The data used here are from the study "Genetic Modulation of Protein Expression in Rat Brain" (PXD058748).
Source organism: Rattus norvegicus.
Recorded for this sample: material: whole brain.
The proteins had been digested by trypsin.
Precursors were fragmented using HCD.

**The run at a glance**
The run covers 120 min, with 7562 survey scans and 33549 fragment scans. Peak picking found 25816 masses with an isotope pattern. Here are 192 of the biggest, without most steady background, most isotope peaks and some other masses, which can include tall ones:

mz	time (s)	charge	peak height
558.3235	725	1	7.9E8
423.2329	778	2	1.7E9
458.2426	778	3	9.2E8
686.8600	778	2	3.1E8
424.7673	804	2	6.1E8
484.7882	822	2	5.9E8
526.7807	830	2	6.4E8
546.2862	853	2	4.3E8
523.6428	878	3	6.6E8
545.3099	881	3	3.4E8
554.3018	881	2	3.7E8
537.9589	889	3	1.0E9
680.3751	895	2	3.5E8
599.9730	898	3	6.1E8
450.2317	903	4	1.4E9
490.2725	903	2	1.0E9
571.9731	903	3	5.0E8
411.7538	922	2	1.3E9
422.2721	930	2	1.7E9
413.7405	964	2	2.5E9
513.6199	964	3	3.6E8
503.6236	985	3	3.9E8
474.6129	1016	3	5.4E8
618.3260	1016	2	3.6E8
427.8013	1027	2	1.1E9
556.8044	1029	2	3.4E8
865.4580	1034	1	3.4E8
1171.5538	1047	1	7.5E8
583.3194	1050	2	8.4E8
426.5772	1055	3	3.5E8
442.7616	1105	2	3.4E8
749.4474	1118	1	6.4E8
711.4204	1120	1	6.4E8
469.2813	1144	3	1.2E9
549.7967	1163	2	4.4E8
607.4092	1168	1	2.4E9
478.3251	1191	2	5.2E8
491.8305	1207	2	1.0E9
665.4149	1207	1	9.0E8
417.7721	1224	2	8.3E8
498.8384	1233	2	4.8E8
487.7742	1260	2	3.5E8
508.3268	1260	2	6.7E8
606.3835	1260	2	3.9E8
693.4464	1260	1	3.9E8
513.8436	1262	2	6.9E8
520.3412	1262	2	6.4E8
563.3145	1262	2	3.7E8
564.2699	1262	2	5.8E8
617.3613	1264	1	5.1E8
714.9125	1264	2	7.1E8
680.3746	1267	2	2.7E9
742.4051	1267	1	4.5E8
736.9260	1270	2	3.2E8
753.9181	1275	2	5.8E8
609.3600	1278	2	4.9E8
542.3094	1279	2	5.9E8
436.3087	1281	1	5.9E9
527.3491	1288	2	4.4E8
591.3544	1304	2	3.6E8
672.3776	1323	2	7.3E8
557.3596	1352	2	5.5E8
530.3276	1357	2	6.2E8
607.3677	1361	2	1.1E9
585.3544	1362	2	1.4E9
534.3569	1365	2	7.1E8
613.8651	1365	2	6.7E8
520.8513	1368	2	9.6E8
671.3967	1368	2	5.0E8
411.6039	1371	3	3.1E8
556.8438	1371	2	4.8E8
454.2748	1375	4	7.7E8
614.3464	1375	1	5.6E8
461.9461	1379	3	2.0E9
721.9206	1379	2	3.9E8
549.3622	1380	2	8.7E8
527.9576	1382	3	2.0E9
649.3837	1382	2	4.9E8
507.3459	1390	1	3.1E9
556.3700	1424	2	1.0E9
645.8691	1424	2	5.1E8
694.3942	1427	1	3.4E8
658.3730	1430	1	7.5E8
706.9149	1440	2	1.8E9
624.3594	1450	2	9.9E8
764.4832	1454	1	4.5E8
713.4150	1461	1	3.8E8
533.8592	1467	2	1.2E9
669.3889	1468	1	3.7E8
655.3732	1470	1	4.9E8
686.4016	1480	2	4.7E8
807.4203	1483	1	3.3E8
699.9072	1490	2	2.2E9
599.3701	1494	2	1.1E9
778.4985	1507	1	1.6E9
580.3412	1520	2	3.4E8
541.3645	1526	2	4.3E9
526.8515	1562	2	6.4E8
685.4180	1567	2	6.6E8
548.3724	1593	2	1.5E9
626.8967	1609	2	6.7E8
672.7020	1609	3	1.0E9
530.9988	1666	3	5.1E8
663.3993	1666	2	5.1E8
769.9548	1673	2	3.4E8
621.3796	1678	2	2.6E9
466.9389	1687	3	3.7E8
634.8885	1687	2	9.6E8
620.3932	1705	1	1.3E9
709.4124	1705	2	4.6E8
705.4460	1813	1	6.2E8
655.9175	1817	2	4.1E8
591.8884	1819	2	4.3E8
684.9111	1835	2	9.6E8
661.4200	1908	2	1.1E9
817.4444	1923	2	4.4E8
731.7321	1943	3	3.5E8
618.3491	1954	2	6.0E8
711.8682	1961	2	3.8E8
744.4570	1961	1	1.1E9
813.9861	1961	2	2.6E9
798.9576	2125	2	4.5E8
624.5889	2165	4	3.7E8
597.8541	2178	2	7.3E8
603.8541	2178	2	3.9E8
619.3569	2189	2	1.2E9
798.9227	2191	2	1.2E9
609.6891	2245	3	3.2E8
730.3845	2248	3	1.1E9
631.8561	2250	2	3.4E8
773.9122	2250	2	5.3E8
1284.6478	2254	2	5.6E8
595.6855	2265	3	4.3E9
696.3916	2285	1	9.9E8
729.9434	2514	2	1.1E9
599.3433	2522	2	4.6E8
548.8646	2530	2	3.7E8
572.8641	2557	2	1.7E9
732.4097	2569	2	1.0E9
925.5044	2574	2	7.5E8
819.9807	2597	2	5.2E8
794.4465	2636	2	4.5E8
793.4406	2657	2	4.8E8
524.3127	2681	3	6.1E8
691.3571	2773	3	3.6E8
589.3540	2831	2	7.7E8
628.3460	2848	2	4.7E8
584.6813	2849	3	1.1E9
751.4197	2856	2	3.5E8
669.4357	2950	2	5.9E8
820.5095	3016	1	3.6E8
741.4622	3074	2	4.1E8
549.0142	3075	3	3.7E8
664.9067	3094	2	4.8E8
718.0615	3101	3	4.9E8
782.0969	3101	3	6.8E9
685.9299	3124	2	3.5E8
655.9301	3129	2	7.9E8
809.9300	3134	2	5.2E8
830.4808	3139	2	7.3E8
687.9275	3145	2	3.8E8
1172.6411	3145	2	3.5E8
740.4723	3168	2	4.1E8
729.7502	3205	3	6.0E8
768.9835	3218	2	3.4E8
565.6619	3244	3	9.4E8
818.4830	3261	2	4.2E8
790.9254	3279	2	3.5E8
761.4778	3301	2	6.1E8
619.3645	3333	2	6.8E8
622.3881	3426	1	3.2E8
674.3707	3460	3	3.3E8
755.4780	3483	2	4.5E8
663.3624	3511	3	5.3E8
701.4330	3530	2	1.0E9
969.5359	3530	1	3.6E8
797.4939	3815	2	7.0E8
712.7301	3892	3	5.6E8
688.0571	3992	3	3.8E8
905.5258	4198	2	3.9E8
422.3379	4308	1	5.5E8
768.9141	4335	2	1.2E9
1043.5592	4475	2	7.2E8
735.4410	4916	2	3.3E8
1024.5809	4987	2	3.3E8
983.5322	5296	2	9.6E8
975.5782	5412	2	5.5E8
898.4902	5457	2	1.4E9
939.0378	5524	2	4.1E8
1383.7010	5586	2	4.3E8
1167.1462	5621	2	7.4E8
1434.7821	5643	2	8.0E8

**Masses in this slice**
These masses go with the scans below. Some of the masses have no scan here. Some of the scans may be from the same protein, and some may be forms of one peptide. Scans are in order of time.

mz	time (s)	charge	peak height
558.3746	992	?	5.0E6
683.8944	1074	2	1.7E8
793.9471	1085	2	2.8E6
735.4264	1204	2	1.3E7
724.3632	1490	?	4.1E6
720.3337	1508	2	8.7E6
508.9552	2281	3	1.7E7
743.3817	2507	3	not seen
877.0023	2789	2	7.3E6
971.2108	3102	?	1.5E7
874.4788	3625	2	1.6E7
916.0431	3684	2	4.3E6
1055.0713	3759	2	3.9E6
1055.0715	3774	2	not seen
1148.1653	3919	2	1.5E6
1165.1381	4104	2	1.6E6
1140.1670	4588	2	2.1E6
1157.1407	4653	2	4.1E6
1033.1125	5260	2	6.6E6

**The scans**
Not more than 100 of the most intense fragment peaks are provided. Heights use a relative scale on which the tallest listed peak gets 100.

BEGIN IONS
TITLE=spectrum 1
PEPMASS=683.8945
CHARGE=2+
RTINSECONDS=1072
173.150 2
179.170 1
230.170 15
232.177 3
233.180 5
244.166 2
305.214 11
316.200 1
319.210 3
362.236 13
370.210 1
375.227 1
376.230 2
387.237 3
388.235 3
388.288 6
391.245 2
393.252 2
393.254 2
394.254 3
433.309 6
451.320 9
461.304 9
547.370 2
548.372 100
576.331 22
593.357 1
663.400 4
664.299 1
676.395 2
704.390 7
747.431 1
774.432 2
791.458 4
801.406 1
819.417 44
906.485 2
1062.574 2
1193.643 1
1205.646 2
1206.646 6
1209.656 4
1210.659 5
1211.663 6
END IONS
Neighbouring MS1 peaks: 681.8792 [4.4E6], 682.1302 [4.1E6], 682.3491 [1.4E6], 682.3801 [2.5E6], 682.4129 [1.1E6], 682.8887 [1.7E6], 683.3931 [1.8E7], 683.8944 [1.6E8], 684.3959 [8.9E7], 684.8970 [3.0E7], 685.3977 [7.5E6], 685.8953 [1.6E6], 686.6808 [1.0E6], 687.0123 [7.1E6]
Assignments:
451.320,y1 +K[+304.2071]
548.372,y2 +P
663.400,y3 +D
791.458,y4 +Q
906.485,y5 +D
362.236,b1 +[+304.2071]-G
461.304,b2 +V
576.331,b3 +D
704.390,b4 +Q
819.417,b5 +D
774.432,y4-17
801.406,b5-18
433.309,a2
676.395,a4
305.214,whole tag
First choice: [+304.2071]-GVDQDPK[+304.2071], probability 0.99
Source protein: Cadherin-13 (Cdh13, F1M7X3)

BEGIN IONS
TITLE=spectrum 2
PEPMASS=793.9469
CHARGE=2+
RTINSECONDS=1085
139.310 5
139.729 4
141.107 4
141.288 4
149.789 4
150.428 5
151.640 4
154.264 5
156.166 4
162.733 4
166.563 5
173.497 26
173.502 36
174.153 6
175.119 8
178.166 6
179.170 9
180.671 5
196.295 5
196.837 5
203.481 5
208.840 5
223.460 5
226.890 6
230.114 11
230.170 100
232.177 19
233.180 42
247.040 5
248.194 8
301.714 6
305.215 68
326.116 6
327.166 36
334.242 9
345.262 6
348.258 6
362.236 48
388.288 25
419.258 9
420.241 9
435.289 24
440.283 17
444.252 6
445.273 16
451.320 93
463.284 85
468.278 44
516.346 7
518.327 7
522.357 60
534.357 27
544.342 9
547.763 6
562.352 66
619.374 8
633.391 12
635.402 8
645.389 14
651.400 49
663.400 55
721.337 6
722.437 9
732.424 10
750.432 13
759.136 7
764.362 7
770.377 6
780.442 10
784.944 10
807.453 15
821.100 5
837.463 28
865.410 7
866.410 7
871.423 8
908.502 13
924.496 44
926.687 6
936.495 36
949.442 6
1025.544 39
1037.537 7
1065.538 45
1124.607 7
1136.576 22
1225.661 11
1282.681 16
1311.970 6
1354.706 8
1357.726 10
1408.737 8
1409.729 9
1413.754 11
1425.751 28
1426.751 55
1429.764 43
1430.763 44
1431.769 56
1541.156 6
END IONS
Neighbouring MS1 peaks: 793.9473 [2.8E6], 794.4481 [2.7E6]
Assignments:
451.320,y1 +K[+304.2071]
522.357,y2 +A
651.400,y3 +E
780.442,y4 +E
837.463,y5 +G
924.496,y6 +S
1025.544,y7 +T
1124.607,y8 +V
1225.661,y9 +T
362.236,b1 +[+304.2071]-G
463.284,b2 +T
562.352,b3 +V
663.400,b4 +T
750.432,b5 +S
807.453,b6 +G
936.495,b7 +E
1065.538,b8 +E
1136.576,b9 +A
633.391,y3-18
445.273,b2-18
544.342,b3-18
645.389,b4-18
732.424,b5-18
334.242,a1
435.289,a2
534.357,a3
635.402,a4
722.437,a5
908.502,a7
1037.537,a8
784.944,precursor-18^2
305.215,whole tag
First choice: [+304.2071]-GTVTSGEEAK[+304.2071], probability 0.99
Source protein: Chromodomain helicase DNA binding protein 2 (Chd2, A0A0G2KA92)

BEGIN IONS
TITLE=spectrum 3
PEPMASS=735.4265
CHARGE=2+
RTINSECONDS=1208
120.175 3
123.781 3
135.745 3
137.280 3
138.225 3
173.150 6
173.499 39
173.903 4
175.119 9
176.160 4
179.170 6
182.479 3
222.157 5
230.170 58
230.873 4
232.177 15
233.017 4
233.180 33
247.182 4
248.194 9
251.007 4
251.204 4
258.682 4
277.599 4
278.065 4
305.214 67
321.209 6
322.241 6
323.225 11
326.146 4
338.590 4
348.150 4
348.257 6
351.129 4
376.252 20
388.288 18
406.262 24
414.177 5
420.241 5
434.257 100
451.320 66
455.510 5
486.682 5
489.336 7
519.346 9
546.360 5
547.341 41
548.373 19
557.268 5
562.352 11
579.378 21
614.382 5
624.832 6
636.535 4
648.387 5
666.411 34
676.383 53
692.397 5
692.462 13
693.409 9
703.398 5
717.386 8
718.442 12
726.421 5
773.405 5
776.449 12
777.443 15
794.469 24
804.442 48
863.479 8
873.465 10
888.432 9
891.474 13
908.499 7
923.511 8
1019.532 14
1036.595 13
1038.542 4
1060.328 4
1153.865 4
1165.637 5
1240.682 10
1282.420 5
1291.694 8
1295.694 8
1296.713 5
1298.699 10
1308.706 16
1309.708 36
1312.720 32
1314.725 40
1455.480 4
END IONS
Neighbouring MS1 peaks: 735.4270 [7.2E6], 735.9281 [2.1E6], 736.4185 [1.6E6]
Assignments:
451.320,y1 +K[+304.2071]
579.378,y2 +Q
666.411,y3 +S
794.469,y4 +Q
923.511,y5 +E
1036.595,y6 +L
434.257,b1 +[+304.2071]-E
547.341,b2 +L
676.383,b3 +E
804.442,b4 +Q
891.474,b5 +S
1019.532,b6 +Q
562.352,y2-17
777.443,y4-17
873.465,b5-18
406.262,a1
519.346,a2
648.387,a3
776.449,a4
863.479,a5
726.421,precursor-18^2
305.214,whole tag
First choice: [+304.2071]-ELEQSQK[+304.2071], probability 0.99
Source protein: Myosin phosphatase Rho interacting protein (Mprip, A0A0G2JUR5)

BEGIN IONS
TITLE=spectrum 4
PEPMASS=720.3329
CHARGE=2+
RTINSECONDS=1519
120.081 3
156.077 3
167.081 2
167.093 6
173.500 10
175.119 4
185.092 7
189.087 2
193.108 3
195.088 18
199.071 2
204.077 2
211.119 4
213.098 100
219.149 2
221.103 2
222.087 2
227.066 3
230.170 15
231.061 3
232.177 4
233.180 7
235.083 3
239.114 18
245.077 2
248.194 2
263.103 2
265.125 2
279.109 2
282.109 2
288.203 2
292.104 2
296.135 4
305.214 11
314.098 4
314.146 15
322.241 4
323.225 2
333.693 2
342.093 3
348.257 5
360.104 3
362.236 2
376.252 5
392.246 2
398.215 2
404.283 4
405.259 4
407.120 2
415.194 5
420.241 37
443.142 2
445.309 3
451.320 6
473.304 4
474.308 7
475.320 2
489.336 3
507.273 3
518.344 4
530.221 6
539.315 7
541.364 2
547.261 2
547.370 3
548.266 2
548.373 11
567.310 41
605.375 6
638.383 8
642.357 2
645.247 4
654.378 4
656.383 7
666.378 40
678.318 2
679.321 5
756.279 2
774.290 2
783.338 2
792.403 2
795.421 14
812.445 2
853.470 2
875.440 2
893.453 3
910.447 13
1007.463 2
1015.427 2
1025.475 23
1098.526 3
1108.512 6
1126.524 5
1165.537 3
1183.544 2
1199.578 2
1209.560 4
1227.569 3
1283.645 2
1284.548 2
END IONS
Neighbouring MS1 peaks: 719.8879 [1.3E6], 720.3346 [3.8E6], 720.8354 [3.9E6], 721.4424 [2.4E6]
Assignments:
213.098,y2 +HG
314.146,y3 +T
415.194,y4 +T
530.221,y5 +D
645.247,y6 +D
774.290,y7 +E
420.241,b1 +[+304.2071]-D
567.310,b2 +F
666.378,b3 +V
795.421,b4 +E
910.447,b5 +D
1025.475,b6 +D
1126.524,b7 +T
1227.569,b8 +T
195.088,y2-18
296.135,y3-18
756.279,y7-18
1007.463,b6-18
1108.512,b7-18
1209.560,b8-18
392.246,a1
539.315,a2
638.383,a3
1098.526,a7
1199.578,a8
211.119,int. TH-28
221.103,int. TH-18
227.066,int. ED-18
231.061,int. DD
239.114,int. TH
245.077,int. ED
342.093,int. EDD-18
360.104,int. EDD
120.081,F immonium
305.214,whole tag
First choice: [+304.2071]-DFVEDDTTHG, probability 0.99
Source protein: Structural maintenance of chromosomes protein (Smc3, F1LQB2)

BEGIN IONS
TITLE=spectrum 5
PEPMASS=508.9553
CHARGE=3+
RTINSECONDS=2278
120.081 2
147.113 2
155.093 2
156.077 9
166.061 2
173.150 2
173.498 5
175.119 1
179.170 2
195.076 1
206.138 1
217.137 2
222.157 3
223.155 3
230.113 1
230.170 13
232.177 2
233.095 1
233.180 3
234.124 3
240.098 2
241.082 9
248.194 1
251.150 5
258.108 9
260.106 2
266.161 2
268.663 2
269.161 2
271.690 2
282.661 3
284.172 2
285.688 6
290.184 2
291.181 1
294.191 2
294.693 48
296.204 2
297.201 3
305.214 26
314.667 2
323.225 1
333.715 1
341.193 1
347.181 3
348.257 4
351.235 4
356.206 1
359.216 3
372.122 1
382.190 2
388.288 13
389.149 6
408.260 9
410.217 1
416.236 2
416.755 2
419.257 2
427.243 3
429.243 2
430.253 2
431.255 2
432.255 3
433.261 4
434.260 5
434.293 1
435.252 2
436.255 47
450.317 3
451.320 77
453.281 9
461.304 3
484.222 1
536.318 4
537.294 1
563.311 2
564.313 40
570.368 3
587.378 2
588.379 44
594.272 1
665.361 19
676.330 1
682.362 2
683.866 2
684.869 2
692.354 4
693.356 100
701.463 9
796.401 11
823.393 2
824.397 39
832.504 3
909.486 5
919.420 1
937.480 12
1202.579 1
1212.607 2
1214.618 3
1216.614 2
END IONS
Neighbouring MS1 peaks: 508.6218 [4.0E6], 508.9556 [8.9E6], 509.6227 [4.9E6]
Assignments:
451.320,y1 +K[+304.2071]
588.379,y2 +H
294.693,y2^2
701.463,y3 +L
351.235,y3^2
832.504,y4 +M
416.755,y4^2
436.255,b1 +[+304.2071]-M
564.313,b2 +Q
693.356,b3 +E
824.397,b4 +M
937.480,b5 +L
434.293,y1-17
570.368,y2-18
676.330,b3-17
408.260,a1
536.318,a2
665.361,a3
796.401,a4
909.486,a5
223.155,int. LH-28
230.113,int. QE-28
240.098,int. QE-18
251.150,int. LH
258.108,int. QE
382.190,int. MLH
389.149,int. QEM
305.214,whole tag
First choice: [+304.2071]-MQEMLHK[+304.2071], probability 0.99
Source protein: Septin-4 (Septin4, A0A096MJN4)

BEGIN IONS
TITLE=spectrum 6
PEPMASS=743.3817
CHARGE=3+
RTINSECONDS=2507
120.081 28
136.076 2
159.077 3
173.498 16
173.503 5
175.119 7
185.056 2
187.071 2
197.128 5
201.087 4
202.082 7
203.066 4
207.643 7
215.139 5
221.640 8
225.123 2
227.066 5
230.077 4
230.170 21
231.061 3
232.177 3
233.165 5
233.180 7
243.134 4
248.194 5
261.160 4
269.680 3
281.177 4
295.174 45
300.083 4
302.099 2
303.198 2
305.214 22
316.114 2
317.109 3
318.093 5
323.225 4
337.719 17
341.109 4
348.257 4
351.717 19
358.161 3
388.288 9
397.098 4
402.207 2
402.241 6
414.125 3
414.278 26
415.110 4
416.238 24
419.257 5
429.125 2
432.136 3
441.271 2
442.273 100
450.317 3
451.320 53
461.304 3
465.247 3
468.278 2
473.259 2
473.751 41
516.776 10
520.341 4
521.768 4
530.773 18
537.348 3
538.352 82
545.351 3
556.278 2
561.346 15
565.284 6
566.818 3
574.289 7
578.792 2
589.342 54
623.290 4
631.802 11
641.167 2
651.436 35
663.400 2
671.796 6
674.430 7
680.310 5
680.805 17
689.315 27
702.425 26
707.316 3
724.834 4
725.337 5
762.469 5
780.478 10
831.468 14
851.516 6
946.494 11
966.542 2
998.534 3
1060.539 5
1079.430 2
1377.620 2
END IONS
Assignments:
451.320,y1 +K[+304.2071]
538.352,y2 +S
269.680,y2^2
651.436,y3 +L
780.478,y4 +E
851.516,y5 +A
966.542,y6 +D
442.273,b1 +[+304.2071]-H
221.640,b1^2
589.342,b2 +F
295.174,b2^2
702.425,b3 +L
351.717,b3^2
831.468,b4 +E
416.238,b4^2
946.494,b5 +D
473.751,b5^2
1060.539,b6 +N
530.773,b6^2
574.289,b7^2 +S
631.802,b8^2 +D
1377.620,b9 +D
689.315,b9^2
724.834,b10^2 +A
520.341,y2-18
762.469,y4-18
521.768,b6-18^2
565.284,b7-18^2
623.290,b8-17^2
680.310,b9-18^2
680.805,b9-17^2
414.278,a1
561.346,a2
674.430,a3
159.077,int. DA-28
185.056,int. SD-18
187.071,int. DA
201.087,int. AE
202.082,int. NS
203.066,int. SD
215.139,int. LE-28
225.123,int. LE-18
230.077,int. DN
231.061,int. DD
233.165,int. FL-28
243.134,int. LE
261.160,int. FL
300.083,int. SDD-18
302.099,int. DDA
316.114,int. DAE
317.109,int. DNS
318.093,int. SDD
358.161,int. LED
432.136,int. DNSD
120.081,F immonium
305.214,whole tag
725.337,b10^2+i
First choice: [+304.2071]-HFLEDNSDDAELSK[+304.2071], probability 0.99
Source protein: Septin-4 (Septin4, A0A096MJN4)

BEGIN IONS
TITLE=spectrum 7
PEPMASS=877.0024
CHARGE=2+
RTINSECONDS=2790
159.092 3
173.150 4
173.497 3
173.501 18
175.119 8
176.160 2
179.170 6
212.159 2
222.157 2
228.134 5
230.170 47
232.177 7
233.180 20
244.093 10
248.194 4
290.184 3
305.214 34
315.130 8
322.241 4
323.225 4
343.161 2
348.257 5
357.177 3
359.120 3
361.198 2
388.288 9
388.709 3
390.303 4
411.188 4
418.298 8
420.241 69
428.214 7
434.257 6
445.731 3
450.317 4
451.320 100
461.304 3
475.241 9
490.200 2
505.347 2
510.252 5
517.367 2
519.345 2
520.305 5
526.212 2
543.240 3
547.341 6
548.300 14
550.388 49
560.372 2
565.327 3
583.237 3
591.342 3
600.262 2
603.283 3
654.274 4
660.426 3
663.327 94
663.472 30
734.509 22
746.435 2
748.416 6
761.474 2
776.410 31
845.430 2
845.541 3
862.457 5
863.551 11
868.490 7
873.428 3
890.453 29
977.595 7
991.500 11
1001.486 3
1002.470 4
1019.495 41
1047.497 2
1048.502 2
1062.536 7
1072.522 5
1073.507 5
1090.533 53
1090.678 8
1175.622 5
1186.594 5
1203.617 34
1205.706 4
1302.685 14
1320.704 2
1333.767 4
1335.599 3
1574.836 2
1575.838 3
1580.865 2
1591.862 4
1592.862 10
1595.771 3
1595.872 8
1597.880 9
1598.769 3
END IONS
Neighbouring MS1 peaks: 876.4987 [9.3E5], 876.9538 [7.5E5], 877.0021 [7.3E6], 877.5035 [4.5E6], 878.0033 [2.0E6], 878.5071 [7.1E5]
Assignments:
451.320,y1 +K[+304.2071]
550.388,y2 +V
663.472,y3 +L
734.509,y4 +A
863.551,y5 +E
977.595,y6 +N
1090.678,y7 +L
1205.706,y8 +D
1333.767,y9 +Q
420.241,b1 +[+304.2071]-D
548.300,b2 +Q
663.327,b3 +D
776.410,b4 +L
890.453,b5 +N
1019.495,b6 +E
1090.533,b7 +A
1203.617,b8 +L
1302.685,b9 +V
845.541,y5-18
873.428,b5-17
1001.486,b6-18
1002.470,b6-17
1072.522,b7-18
1073.507,b7-17
1186.594,b8-17
520.305,a2
748.416,a4
862.457,a5
991.500,a6
1062.536,a7
1175.622,a8
868.490,precursor-17^2
228.134,int. LN
244.093,int. QD
315.130,int. NEA
343.161,int. DLN
357.177,int. QDL
428.214,int. LNEA
305.214,whole tag
First choice: [+304.2071]-DQDLNEALVK[+304.2071], probability 0.99
Source protein: Myosin phosphatase Rho interacting protein (Mprip, A0A0G2JUR5)

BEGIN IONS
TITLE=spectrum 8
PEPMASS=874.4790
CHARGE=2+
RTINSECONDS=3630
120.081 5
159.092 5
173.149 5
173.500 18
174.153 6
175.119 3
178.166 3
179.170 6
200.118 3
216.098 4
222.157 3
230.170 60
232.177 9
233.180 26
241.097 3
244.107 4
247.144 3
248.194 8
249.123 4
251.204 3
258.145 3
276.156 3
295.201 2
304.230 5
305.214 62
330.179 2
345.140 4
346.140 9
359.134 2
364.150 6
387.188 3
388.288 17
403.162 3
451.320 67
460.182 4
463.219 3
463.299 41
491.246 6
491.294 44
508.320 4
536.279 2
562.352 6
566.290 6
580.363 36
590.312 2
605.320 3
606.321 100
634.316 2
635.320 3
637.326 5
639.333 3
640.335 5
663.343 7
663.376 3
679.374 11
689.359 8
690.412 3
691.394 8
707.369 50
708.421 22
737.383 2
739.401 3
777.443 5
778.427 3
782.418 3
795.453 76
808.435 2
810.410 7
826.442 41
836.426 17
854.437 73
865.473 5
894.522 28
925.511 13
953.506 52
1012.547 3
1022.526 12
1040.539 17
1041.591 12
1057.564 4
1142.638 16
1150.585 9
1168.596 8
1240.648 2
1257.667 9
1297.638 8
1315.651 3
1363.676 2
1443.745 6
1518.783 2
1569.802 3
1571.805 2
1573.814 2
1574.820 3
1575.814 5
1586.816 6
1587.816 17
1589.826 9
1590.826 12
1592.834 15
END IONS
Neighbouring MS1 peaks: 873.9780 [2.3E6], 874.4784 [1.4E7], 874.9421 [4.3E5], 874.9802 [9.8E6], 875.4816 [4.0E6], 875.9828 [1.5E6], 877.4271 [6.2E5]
Assignments:
451.320,y1 +K[+304.2071]
580.363,y2 +E
708.421,y3 +Q
795.453,y4 +S
894.522,y5 +V
1041.591,y6 +F
1142.638,y7 +T
1257.667,y8 +D
491.294,b1 +[+304.2071]-W
606.321,b2 +D
707.369,b3 +T
854.437,b4 +F
953.506,b5 +V
1040.539,b6 +S
1168.596,b7 +Q
1297.638,b8 +E
562.352,y2-18
690.412,y3-18
691.394,y3-17
777.443,y4-18
778.427,y4-17
1240.648,y8-17
689.359,b3-18
836.426,b4-18
1022.526,b6-18
1150.585,b7-18
463.299,a1
679.374,a3
826.442,a4
925.511,a5
1012.547,a6
865.473,precursor-18^2
216.098,int. SQ
247.144,int. FV
249.123,int. TF
345.140,int. SQE
346.140,int. DTF-18
364.150,int. DTF
463.219,int. DTFV
120.081,F immonium
159.092,W immonium
305.214,whole tag
First choice: [+304.2071]-WDTFVSQEK[+304.2071], probability 0.99
Source protein: Adenylate kinase 5 (Ak5, A0A8I6GL77)

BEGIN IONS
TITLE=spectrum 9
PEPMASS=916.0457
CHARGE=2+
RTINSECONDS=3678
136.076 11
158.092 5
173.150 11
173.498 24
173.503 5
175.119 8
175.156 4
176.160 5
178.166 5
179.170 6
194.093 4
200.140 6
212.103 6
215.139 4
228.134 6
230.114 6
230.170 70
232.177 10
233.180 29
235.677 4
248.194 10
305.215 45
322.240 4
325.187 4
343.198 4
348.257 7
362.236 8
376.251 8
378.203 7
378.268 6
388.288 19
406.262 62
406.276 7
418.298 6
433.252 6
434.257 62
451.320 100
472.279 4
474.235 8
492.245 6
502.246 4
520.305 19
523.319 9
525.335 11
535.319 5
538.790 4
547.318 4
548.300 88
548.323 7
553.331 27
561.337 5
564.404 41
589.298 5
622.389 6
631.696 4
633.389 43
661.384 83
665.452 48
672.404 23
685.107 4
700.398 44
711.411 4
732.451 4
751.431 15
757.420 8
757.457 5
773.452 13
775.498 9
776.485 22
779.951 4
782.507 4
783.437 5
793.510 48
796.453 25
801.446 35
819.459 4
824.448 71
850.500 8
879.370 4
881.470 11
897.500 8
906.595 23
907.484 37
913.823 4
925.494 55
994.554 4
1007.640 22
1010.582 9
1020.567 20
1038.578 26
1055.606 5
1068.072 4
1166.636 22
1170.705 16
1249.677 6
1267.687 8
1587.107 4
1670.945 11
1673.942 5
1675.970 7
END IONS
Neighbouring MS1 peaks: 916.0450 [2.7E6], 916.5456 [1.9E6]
Assignments:
451.320,y1 +K[+304.2071]
564.404,y2 +L
665.452,y3 +T
793.510,y4 +Q
906.595,y5 +I
1007.640,y6 +T
1170.705,y7 +Y
434.257,b1 +[+304.2071]-E
548.300,b2 +N
661.384,b3 +L
824.448,b4 +Y
925.494,b5 +T
1038.578,b6 +I
1166.636,b7 +Q
1267.687,b8 +T
775.498,y4-18
776.485,y4-17
907.484,b5-18
1020.567,b6-18
1249.677,b8-18
406.262,a1
520.305,a2
633.389,a3
796.453,a4
897.500,a5
1010.582,a6
200.140,int. NL-28
212.103,int. QT-18
215.139,int. TI
228.134,int. NL
230.114,int. QT
325.187,int. TIQ-18
343.198,int. TIQ
378.203,int. LYT
492.245,int. NLYT
136.076,Y immonium
305.215,whole tag
First choice: [+304.2071]-ENLYTIQTLK[+304.2071], probability 0.99
Source protein: Epsin-3 (Epn3, Q4V882)

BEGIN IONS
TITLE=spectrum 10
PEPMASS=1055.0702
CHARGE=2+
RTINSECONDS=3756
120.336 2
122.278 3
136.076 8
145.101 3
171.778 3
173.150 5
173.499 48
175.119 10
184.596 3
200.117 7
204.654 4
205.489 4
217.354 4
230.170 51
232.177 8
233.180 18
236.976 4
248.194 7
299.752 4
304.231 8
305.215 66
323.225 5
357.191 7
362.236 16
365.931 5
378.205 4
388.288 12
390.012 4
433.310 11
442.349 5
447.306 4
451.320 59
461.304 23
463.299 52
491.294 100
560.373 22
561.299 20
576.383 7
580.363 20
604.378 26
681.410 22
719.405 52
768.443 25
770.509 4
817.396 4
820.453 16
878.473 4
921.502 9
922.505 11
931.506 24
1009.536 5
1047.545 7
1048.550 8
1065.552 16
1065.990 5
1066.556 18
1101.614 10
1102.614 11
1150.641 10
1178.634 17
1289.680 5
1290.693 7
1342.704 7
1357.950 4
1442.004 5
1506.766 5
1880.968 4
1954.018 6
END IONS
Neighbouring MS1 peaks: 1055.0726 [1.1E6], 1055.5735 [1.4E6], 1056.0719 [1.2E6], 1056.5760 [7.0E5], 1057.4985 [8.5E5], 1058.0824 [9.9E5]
Assignments:
451.320,y1 +K[+304.2071]
580.363,y2 +E
681.410,y3 +T
768.443,y4 +S
931.506,y5 +Y
1101.614,y7 +GI
1289.680,y9 +TS
491.294,b1 +[+304.2071]-W
604.378,b2 +I
719.405,b3 +D
820.453,b4 +T
921.502,b5 +T
1065.552,b7 +SG
1178.634,b8 +I
433.310,y1-18
1047.545,b7-18
463.299,a1
576.383,a2
1150.641,a8
136.076,Y immonium
305.215,whole tag
1048.550,b7-18+i
1066.556,b7+i
1102.614,y7+i
1290.693,y9+i
First choice: [+304.2071]-WIDTTSGIYSTEK[+304.2071], probability 0.99
Source protein: LIM domain 7 (Lmo7, A0ABK0LP56)

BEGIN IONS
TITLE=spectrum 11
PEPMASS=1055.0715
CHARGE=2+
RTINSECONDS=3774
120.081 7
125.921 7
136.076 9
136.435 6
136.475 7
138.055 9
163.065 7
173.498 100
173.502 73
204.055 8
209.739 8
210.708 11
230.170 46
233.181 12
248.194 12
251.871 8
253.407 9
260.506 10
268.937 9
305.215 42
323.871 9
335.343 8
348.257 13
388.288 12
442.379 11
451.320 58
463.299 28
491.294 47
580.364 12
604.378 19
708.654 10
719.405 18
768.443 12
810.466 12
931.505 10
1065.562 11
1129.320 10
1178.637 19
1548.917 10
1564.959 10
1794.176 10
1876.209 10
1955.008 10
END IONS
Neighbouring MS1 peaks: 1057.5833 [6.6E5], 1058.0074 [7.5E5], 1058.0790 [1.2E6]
The same precursor as scan 10 and at about the same time. Recurring here: that scan's b2, b3, b7, b8, y1, y2, y4 and y5.
Assignments:
451.320,y1 +K[+304.2071]
580.364,y2 +E
768.443,y4 +ST
931.505,y5 +Y
491.294,b1 +[+304.2071]-W
604.378,b2 +I
719.405,b3 +D
1065.562,b7
1178.637,b8 +I
463.299,a1
136.076,Y immonium
305.215,whole tag
First choice: [+304.2071]-WIDTTSGIYSTEK[+304.2071], probability 0.99
Source protein: LIM domain 7 (Lmo7, A0ABK0LP56)

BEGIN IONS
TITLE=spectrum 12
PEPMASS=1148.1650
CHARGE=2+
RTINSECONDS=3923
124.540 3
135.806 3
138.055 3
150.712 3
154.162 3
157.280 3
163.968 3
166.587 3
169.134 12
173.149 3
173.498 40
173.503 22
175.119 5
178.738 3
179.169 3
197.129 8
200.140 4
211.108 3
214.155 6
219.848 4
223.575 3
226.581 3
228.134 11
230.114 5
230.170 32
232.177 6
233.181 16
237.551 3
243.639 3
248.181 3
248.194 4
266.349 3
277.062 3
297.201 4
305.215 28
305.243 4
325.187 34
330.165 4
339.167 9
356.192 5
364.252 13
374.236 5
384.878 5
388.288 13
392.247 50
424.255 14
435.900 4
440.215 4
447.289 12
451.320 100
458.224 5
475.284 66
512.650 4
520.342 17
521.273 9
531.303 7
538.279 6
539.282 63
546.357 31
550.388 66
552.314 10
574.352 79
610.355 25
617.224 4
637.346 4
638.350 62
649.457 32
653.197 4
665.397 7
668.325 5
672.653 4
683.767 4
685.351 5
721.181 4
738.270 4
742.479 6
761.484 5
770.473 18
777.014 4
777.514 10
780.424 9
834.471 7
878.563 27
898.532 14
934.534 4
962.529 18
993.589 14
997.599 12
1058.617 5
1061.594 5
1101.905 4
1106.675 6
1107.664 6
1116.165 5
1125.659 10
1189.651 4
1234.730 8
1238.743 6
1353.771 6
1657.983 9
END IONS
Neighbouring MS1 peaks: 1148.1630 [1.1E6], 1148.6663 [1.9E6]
Assignments:
451.320,y1 +K[+304.2071]
550.388,y2 +V
649.457,y3 +V
777.514,y4 +Q
878.563,y5 +T
993.589,y6 +D
1106.675,y7 +L
1234.730,y8 +Q
1657.983,y12
392.247,b1 +[+304.2071]-S
539.282,b2 +M[+15.9949]
638.350,b3 +V
834.471,b5 +PV
962.529,b6 +Q
1061.594,b7 +V
1189.651,b8 +Q
475.284,b2-64
521.273,b2-18
574.352,b3-64
770.473,b5-64
898.532,b6-64
997.599,b7-64
1125.659,b8-64
1238.743,b9-64
1353.771,b10-64
364.252,a1
610.355,a3
934.534,a6
1116.165,precursor-64^2
169.134,int. VP-28
197.129,int. VP
200.140,int. VQ-28
228.134,int. VQ
230.114,int. TQ
325.187,int. PVQ
330.165,int. LDT
356.192,int. QVQ
424.255,int. VPVQ
458.224,int. QLDT
552.314,int. PVQVQ
665.397,int. PVQVQL
305.215,whole tag
First choice: [+304.2071]-SM[+15.9949]VPVQVQLDTQVVK[+304.2071], probability 0.99
Source protein: Regulator of chromosome condensation 1 (Rcc1, A0A8I6AEW5)

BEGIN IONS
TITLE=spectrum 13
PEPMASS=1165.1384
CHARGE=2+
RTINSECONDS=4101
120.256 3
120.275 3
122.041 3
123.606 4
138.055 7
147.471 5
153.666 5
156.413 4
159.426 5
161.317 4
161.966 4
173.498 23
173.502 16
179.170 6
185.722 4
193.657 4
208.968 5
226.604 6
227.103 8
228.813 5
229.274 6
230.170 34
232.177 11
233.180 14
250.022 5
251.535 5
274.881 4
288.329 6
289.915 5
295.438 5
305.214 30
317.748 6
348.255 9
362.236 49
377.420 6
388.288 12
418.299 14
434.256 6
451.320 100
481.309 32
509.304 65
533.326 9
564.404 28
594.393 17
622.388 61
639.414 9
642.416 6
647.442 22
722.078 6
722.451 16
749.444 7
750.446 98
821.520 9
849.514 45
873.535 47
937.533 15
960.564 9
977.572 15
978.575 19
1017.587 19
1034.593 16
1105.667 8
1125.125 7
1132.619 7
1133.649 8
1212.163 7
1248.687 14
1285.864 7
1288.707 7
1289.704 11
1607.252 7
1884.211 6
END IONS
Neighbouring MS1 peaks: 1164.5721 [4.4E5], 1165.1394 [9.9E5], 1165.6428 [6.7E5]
Assignments:
451.320,y1 +K[+304.2071]
564.404,y2 +L
937.533,y5 +PEM[+15.9949]
362.236,b1 +[+304.2071]-G
509.304,b2 +F
622.388,b3 +L
750.446,b4 +Q
849.514,b5 +V
977.572,b6 +Q
1034.593,b7 +G
1248.687,b9 +VD
647.442,y3-64
873.535,y5-64
960.564,y6-64
1017.587,y7-64
1132.619,y8-64
1288.707,y10-64
481.309,a2
594.393,a3
722.451,a4
821.520,a5
227.103,int. PE
305.214,whole tag
978.575,b6+i
First choice: [+304.2071]-GFLQVQGVDGSPEM[+15.9949]LK[+304.2071], probability 0.99
Source protein: RCG21708, isoform CRA_a (Mettl27, A6J0G7)

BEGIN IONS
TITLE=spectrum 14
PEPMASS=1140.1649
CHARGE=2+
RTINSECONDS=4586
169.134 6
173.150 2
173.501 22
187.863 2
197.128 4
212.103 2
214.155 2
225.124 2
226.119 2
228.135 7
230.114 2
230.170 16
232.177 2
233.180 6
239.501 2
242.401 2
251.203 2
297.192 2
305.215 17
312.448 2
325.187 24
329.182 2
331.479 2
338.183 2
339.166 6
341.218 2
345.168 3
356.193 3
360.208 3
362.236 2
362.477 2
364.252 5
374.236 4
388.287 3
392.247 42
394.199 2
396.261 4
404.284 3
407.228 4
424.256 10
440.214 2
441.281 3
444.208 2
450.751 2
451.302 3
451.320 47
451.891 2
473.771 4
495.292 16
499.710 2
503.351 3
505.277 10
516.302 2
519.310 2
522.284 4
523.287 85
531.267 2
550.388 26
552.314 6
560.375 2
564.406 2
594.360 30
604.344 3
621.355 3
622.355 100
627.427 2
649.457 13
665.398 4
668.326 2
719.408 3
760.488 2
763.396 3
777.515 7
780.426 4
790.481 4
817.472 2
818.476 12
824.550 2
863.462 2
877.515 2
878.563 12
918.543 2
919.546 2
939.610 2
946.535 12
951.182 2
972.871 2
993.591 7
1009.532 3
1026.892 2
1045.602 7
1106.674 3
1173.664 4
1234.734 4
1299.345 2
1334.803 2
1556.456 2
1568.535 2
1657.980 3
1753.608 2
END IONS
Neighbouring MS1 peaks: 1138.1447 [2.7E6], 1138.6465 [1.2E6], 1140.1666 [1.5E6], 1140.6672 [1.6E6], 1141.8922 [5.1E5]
Against scan 12, the neutral mass is about 16.00 Da lighter. The peaks in common include that scan's y2, y3, y4, y5, y6, y7, y8 and y12. Shifted by that mass: that scan's b2 to 523.287, b3 to 622.355, b5 to 818.476, b6 to 946.535, b7 to 1045.602.
Assignments:
451.320,y1 +K[+304.2071]
550.388,y2 +V
649.457,y3 +V
777.515,y4 +Q
878.563,y5 +T
993.591,y6 +D
1106.674,y7 +L
1234.734,y8 +Q
1657.980,y12
392.247,b1 +[+304.2071]-S
523.287,b2 +M
622.355,b3 +V
719.408,b4 +P
818.476,b5 +V
946.535,b6 +Q
1045.602,b7 +V
1173.664,b8 +Q
760.488,y4-17
505.277,b2-18
604.344,b3-18
364.252,a1
495.292,a2
594.360,a3
790.481,a5
918.543,a6
169.134,int. VP-28
197.128,int. VP
212.103,int. TQ-18
228.135,int. VQ
230.114,int. TQ
325.187,int. PVQ
329.182,int. TQV
341.218,int. VQL
356.193,int. QVQ
424.256,int. VPVQ
444.208,int. DTQV
552.314,int. PVQVQ
665.398,int. PVQVQL
305.215,whole tag
919.546,a6+i
First choice: [+304.2071]-SMVPVQVQLDTQVVK[+304.2071], probability 0.99
Source protein: Regulator of chromosome condensation 1 (Rcc1, A0A8I6AEW5)

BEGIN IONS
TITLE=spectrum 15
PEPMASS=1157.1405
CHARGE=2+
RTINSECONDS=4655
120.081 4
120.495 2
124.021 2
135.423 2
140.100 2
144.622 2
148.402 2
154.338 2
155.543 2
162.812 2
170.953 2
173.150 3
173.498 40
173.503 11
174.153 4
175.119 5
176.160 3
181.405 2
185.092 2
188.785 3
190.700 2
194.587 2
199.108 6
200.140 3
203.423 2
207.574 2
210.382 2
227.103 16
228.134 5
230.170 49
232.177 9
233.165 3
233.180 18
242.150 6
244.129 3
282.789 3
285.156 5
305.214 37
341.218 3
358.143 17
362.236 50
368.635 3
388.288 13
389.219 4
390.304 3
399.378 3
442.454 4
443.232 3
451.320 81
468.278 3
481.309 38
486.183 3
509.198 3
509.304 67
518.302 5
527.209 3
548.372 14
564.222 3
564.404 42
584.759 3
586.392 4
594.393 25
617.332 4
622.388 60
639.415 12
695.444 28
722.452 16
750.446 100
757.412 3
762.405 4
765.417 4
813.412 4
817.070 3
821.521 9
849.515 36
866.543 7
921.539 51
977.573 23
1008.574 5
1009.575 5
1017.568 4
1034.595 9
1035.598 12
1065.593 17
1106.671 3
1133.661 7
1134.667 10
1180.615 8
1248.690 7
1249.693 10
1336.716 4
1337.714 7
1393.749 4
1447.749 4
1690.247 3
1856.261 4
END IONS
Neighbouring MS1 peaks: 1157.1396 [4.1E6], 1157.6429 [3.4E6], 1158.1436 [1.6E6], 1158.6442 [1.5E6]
Relative to scan 13, this peptide measures about 16.00 Da lighter. Shared peaks include scan 13's b3, b4, b5, b6, b7, b9, y1 and y2. Shifted by that mass: that scan's y5 to 921.539.
Assignments:
451.320,y1 +K[+304.2071]
564.404,y2 +L
695.444,y3 +M
921.539,y5 +PE
1008.574,y6 +S
1065.593,y7 +G
1180.615,y8 +D
1336.716,y10 +GV
362.236,b1 +[+304.2071]-G
509.304,b2 +F
622.388,b3 +L
750.446,b4 +Q
849.515,b5 +V
977.573,b6 +Q
1034.595,b7 +G
1133.661,b8 +V
1248.690,b9 +D
1447.749,y11-17
1017.568,b7-17
481.309,a2
594.393,a3
722.452,a4
821.521,a5
185.092,int. SP
199.108,int. PE-28
200.140,int. QV-28
227.103,int. PE
228.134,int. QV
242.150,int. LQ
285.156,int. VQG
341.218,int. LQV
358.143,int. PEM
389.219,int. FLQ
120.081,F immonium
305.214,whole tag
1009.575,y6+i
1249.693,b9+i
First choice: [+304.2071]-GFLQVQGVDGSPEMLK[+304.2071], probability 0.99
Source protein: RCG21708, isoform CRA_a (Mettl27, A6J0G7)

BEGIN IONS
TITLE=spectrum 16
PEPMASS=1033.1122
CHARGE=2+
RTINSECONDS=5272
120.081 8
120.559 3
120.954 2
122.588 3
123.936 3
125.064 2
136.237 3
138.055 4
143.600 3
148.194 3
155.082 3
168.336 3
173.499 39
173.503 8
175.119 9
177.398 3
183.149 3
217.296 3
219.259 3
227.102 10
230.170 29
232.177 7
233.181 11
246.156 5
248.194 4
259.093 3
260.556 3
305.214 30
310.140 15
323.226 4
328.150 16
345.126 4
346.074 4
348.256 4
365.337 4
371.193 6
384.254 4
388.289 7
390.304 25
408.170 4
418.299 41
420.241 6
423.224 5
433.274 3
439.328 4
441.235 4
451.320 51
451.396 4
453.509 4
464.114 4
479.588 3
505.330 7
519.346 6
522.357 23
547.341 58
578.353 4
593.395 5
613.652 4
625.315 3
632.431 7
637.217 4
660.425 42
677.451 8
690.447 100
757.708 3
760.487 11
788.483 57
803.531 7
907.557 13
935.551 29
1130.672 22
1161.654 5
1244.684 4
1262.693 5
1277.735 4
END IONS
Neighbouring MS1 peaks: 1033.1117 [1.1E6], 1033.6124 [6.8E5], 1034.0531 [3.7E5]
Assignments:
451.320,y1 +K[+304.2071]
522.357,y2 +A
593.395,y3 +A
690.447,y4 +P
803.531,y5 +L
1130.672,y8 +PET
1277.735,y9 +F
418.299,b1 +[+304.2071]-I
547.341,b2 +E
660.425,b3 +L
788.483,b4 +Q
935.551,b5 +F
1161.654,b7 +PE
1262.693,b8 +T
505.330,y2-17
1244.684,b8-18
390.304,a1
519.346,a2
632.431,a3
760.487,a4
907.557,a5
227.102,int. PE
310.140,int. PET-18
328.150,int. PET
371.193,int. ELQ
441.235,int. PETL
120.081,F immonium
305.214,whole tag
First choice: [+304.2071]-IELQFPETLPAAK[+304.2071], probability 0.99
Source protein: Contactin-3 (Cntn3, Q62682)

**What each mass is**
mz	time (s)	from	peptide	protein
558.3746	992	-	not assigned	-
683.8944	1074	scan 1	[+304.2071]-GVDQDPK[+304.2071]	Cdh13
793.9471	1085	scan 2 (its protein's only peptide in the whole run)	[+304.2071]-GTVTSGEEAK[+304.2071]	Chd2 (rests on one peptide)
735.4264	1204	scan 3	[+304.2071]-ELEQSQK[+304.2071]	Mprip
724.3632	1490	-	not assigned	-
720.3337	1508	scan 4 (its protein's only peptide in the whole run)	[+304.2071]-DFVEDDTTHG	Smc3 (rests on one peptide)
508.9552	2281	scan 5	[+304.2071]-MQEMLHK[+304.2071]	Septin4
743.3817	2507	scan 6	[+304.2071]-HFLEDNSDDAELSK[+304.2071]	Septin4
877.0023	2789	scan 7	[+304.2071]-DQDLNEALVK[+304.2071]	Mprip
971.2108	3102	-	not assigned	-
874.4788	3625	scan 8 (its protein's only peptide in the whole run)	[+304.2071]-WDTFVSQEK[+304.2071]	Ak5 (rests on one peptide)
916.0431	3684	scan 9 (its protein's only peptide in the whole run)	[+304.2071]-ENLYTIQTLK[+304.2071]	Epn3 (rests on one peptide)
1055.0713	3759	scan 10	[+304.2071]-WIDTTSGIYSTEK[+304.2071]	Lmo7
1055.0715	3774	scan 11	[+304.2071]-WIDTTSGIYSTEK[+304.2071]	Lmo7
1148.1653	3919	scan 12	[+304.2071]-SM[+15.9949]VPVQVQLDTQVVK[+304.2071]	Rcc1
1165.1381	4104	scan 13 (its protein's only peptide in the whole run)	[+304.2071]-GFLQVQGVDGSPEM[+15.9949]LK[+304.2071]	Mettl27 (rests on one peptide)
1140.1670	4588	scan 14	[+304.2071]-SMVPVQVQLDTQVVK[+304.2071]	Rcc1
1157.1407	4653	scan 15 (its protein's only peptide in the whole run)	[+304.2071]-GFLQVQGVDGSPEMLK[+304.2071]	Mettl27 (rests on one peptide)
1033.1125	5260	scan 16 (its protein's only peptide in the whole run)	[+304.2071]-IELQFPETLPAAK[+304.2071]	Cntn3 (rests on one peptide)

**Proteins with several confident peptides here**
- Scans 3 and 7: 2 peptides of Myosin phosphatase Rho interacting protein (Mprip, A0A0G2JUR5). These scans cover residues 804-810 and 1189-1198 of its 2428 residues.
- Scans 5 and 6: 2 peptides of Septin-4 (Septin4, A0A096MJN4). These scans cover residues 4-17 and 444-450 of its 459 residues.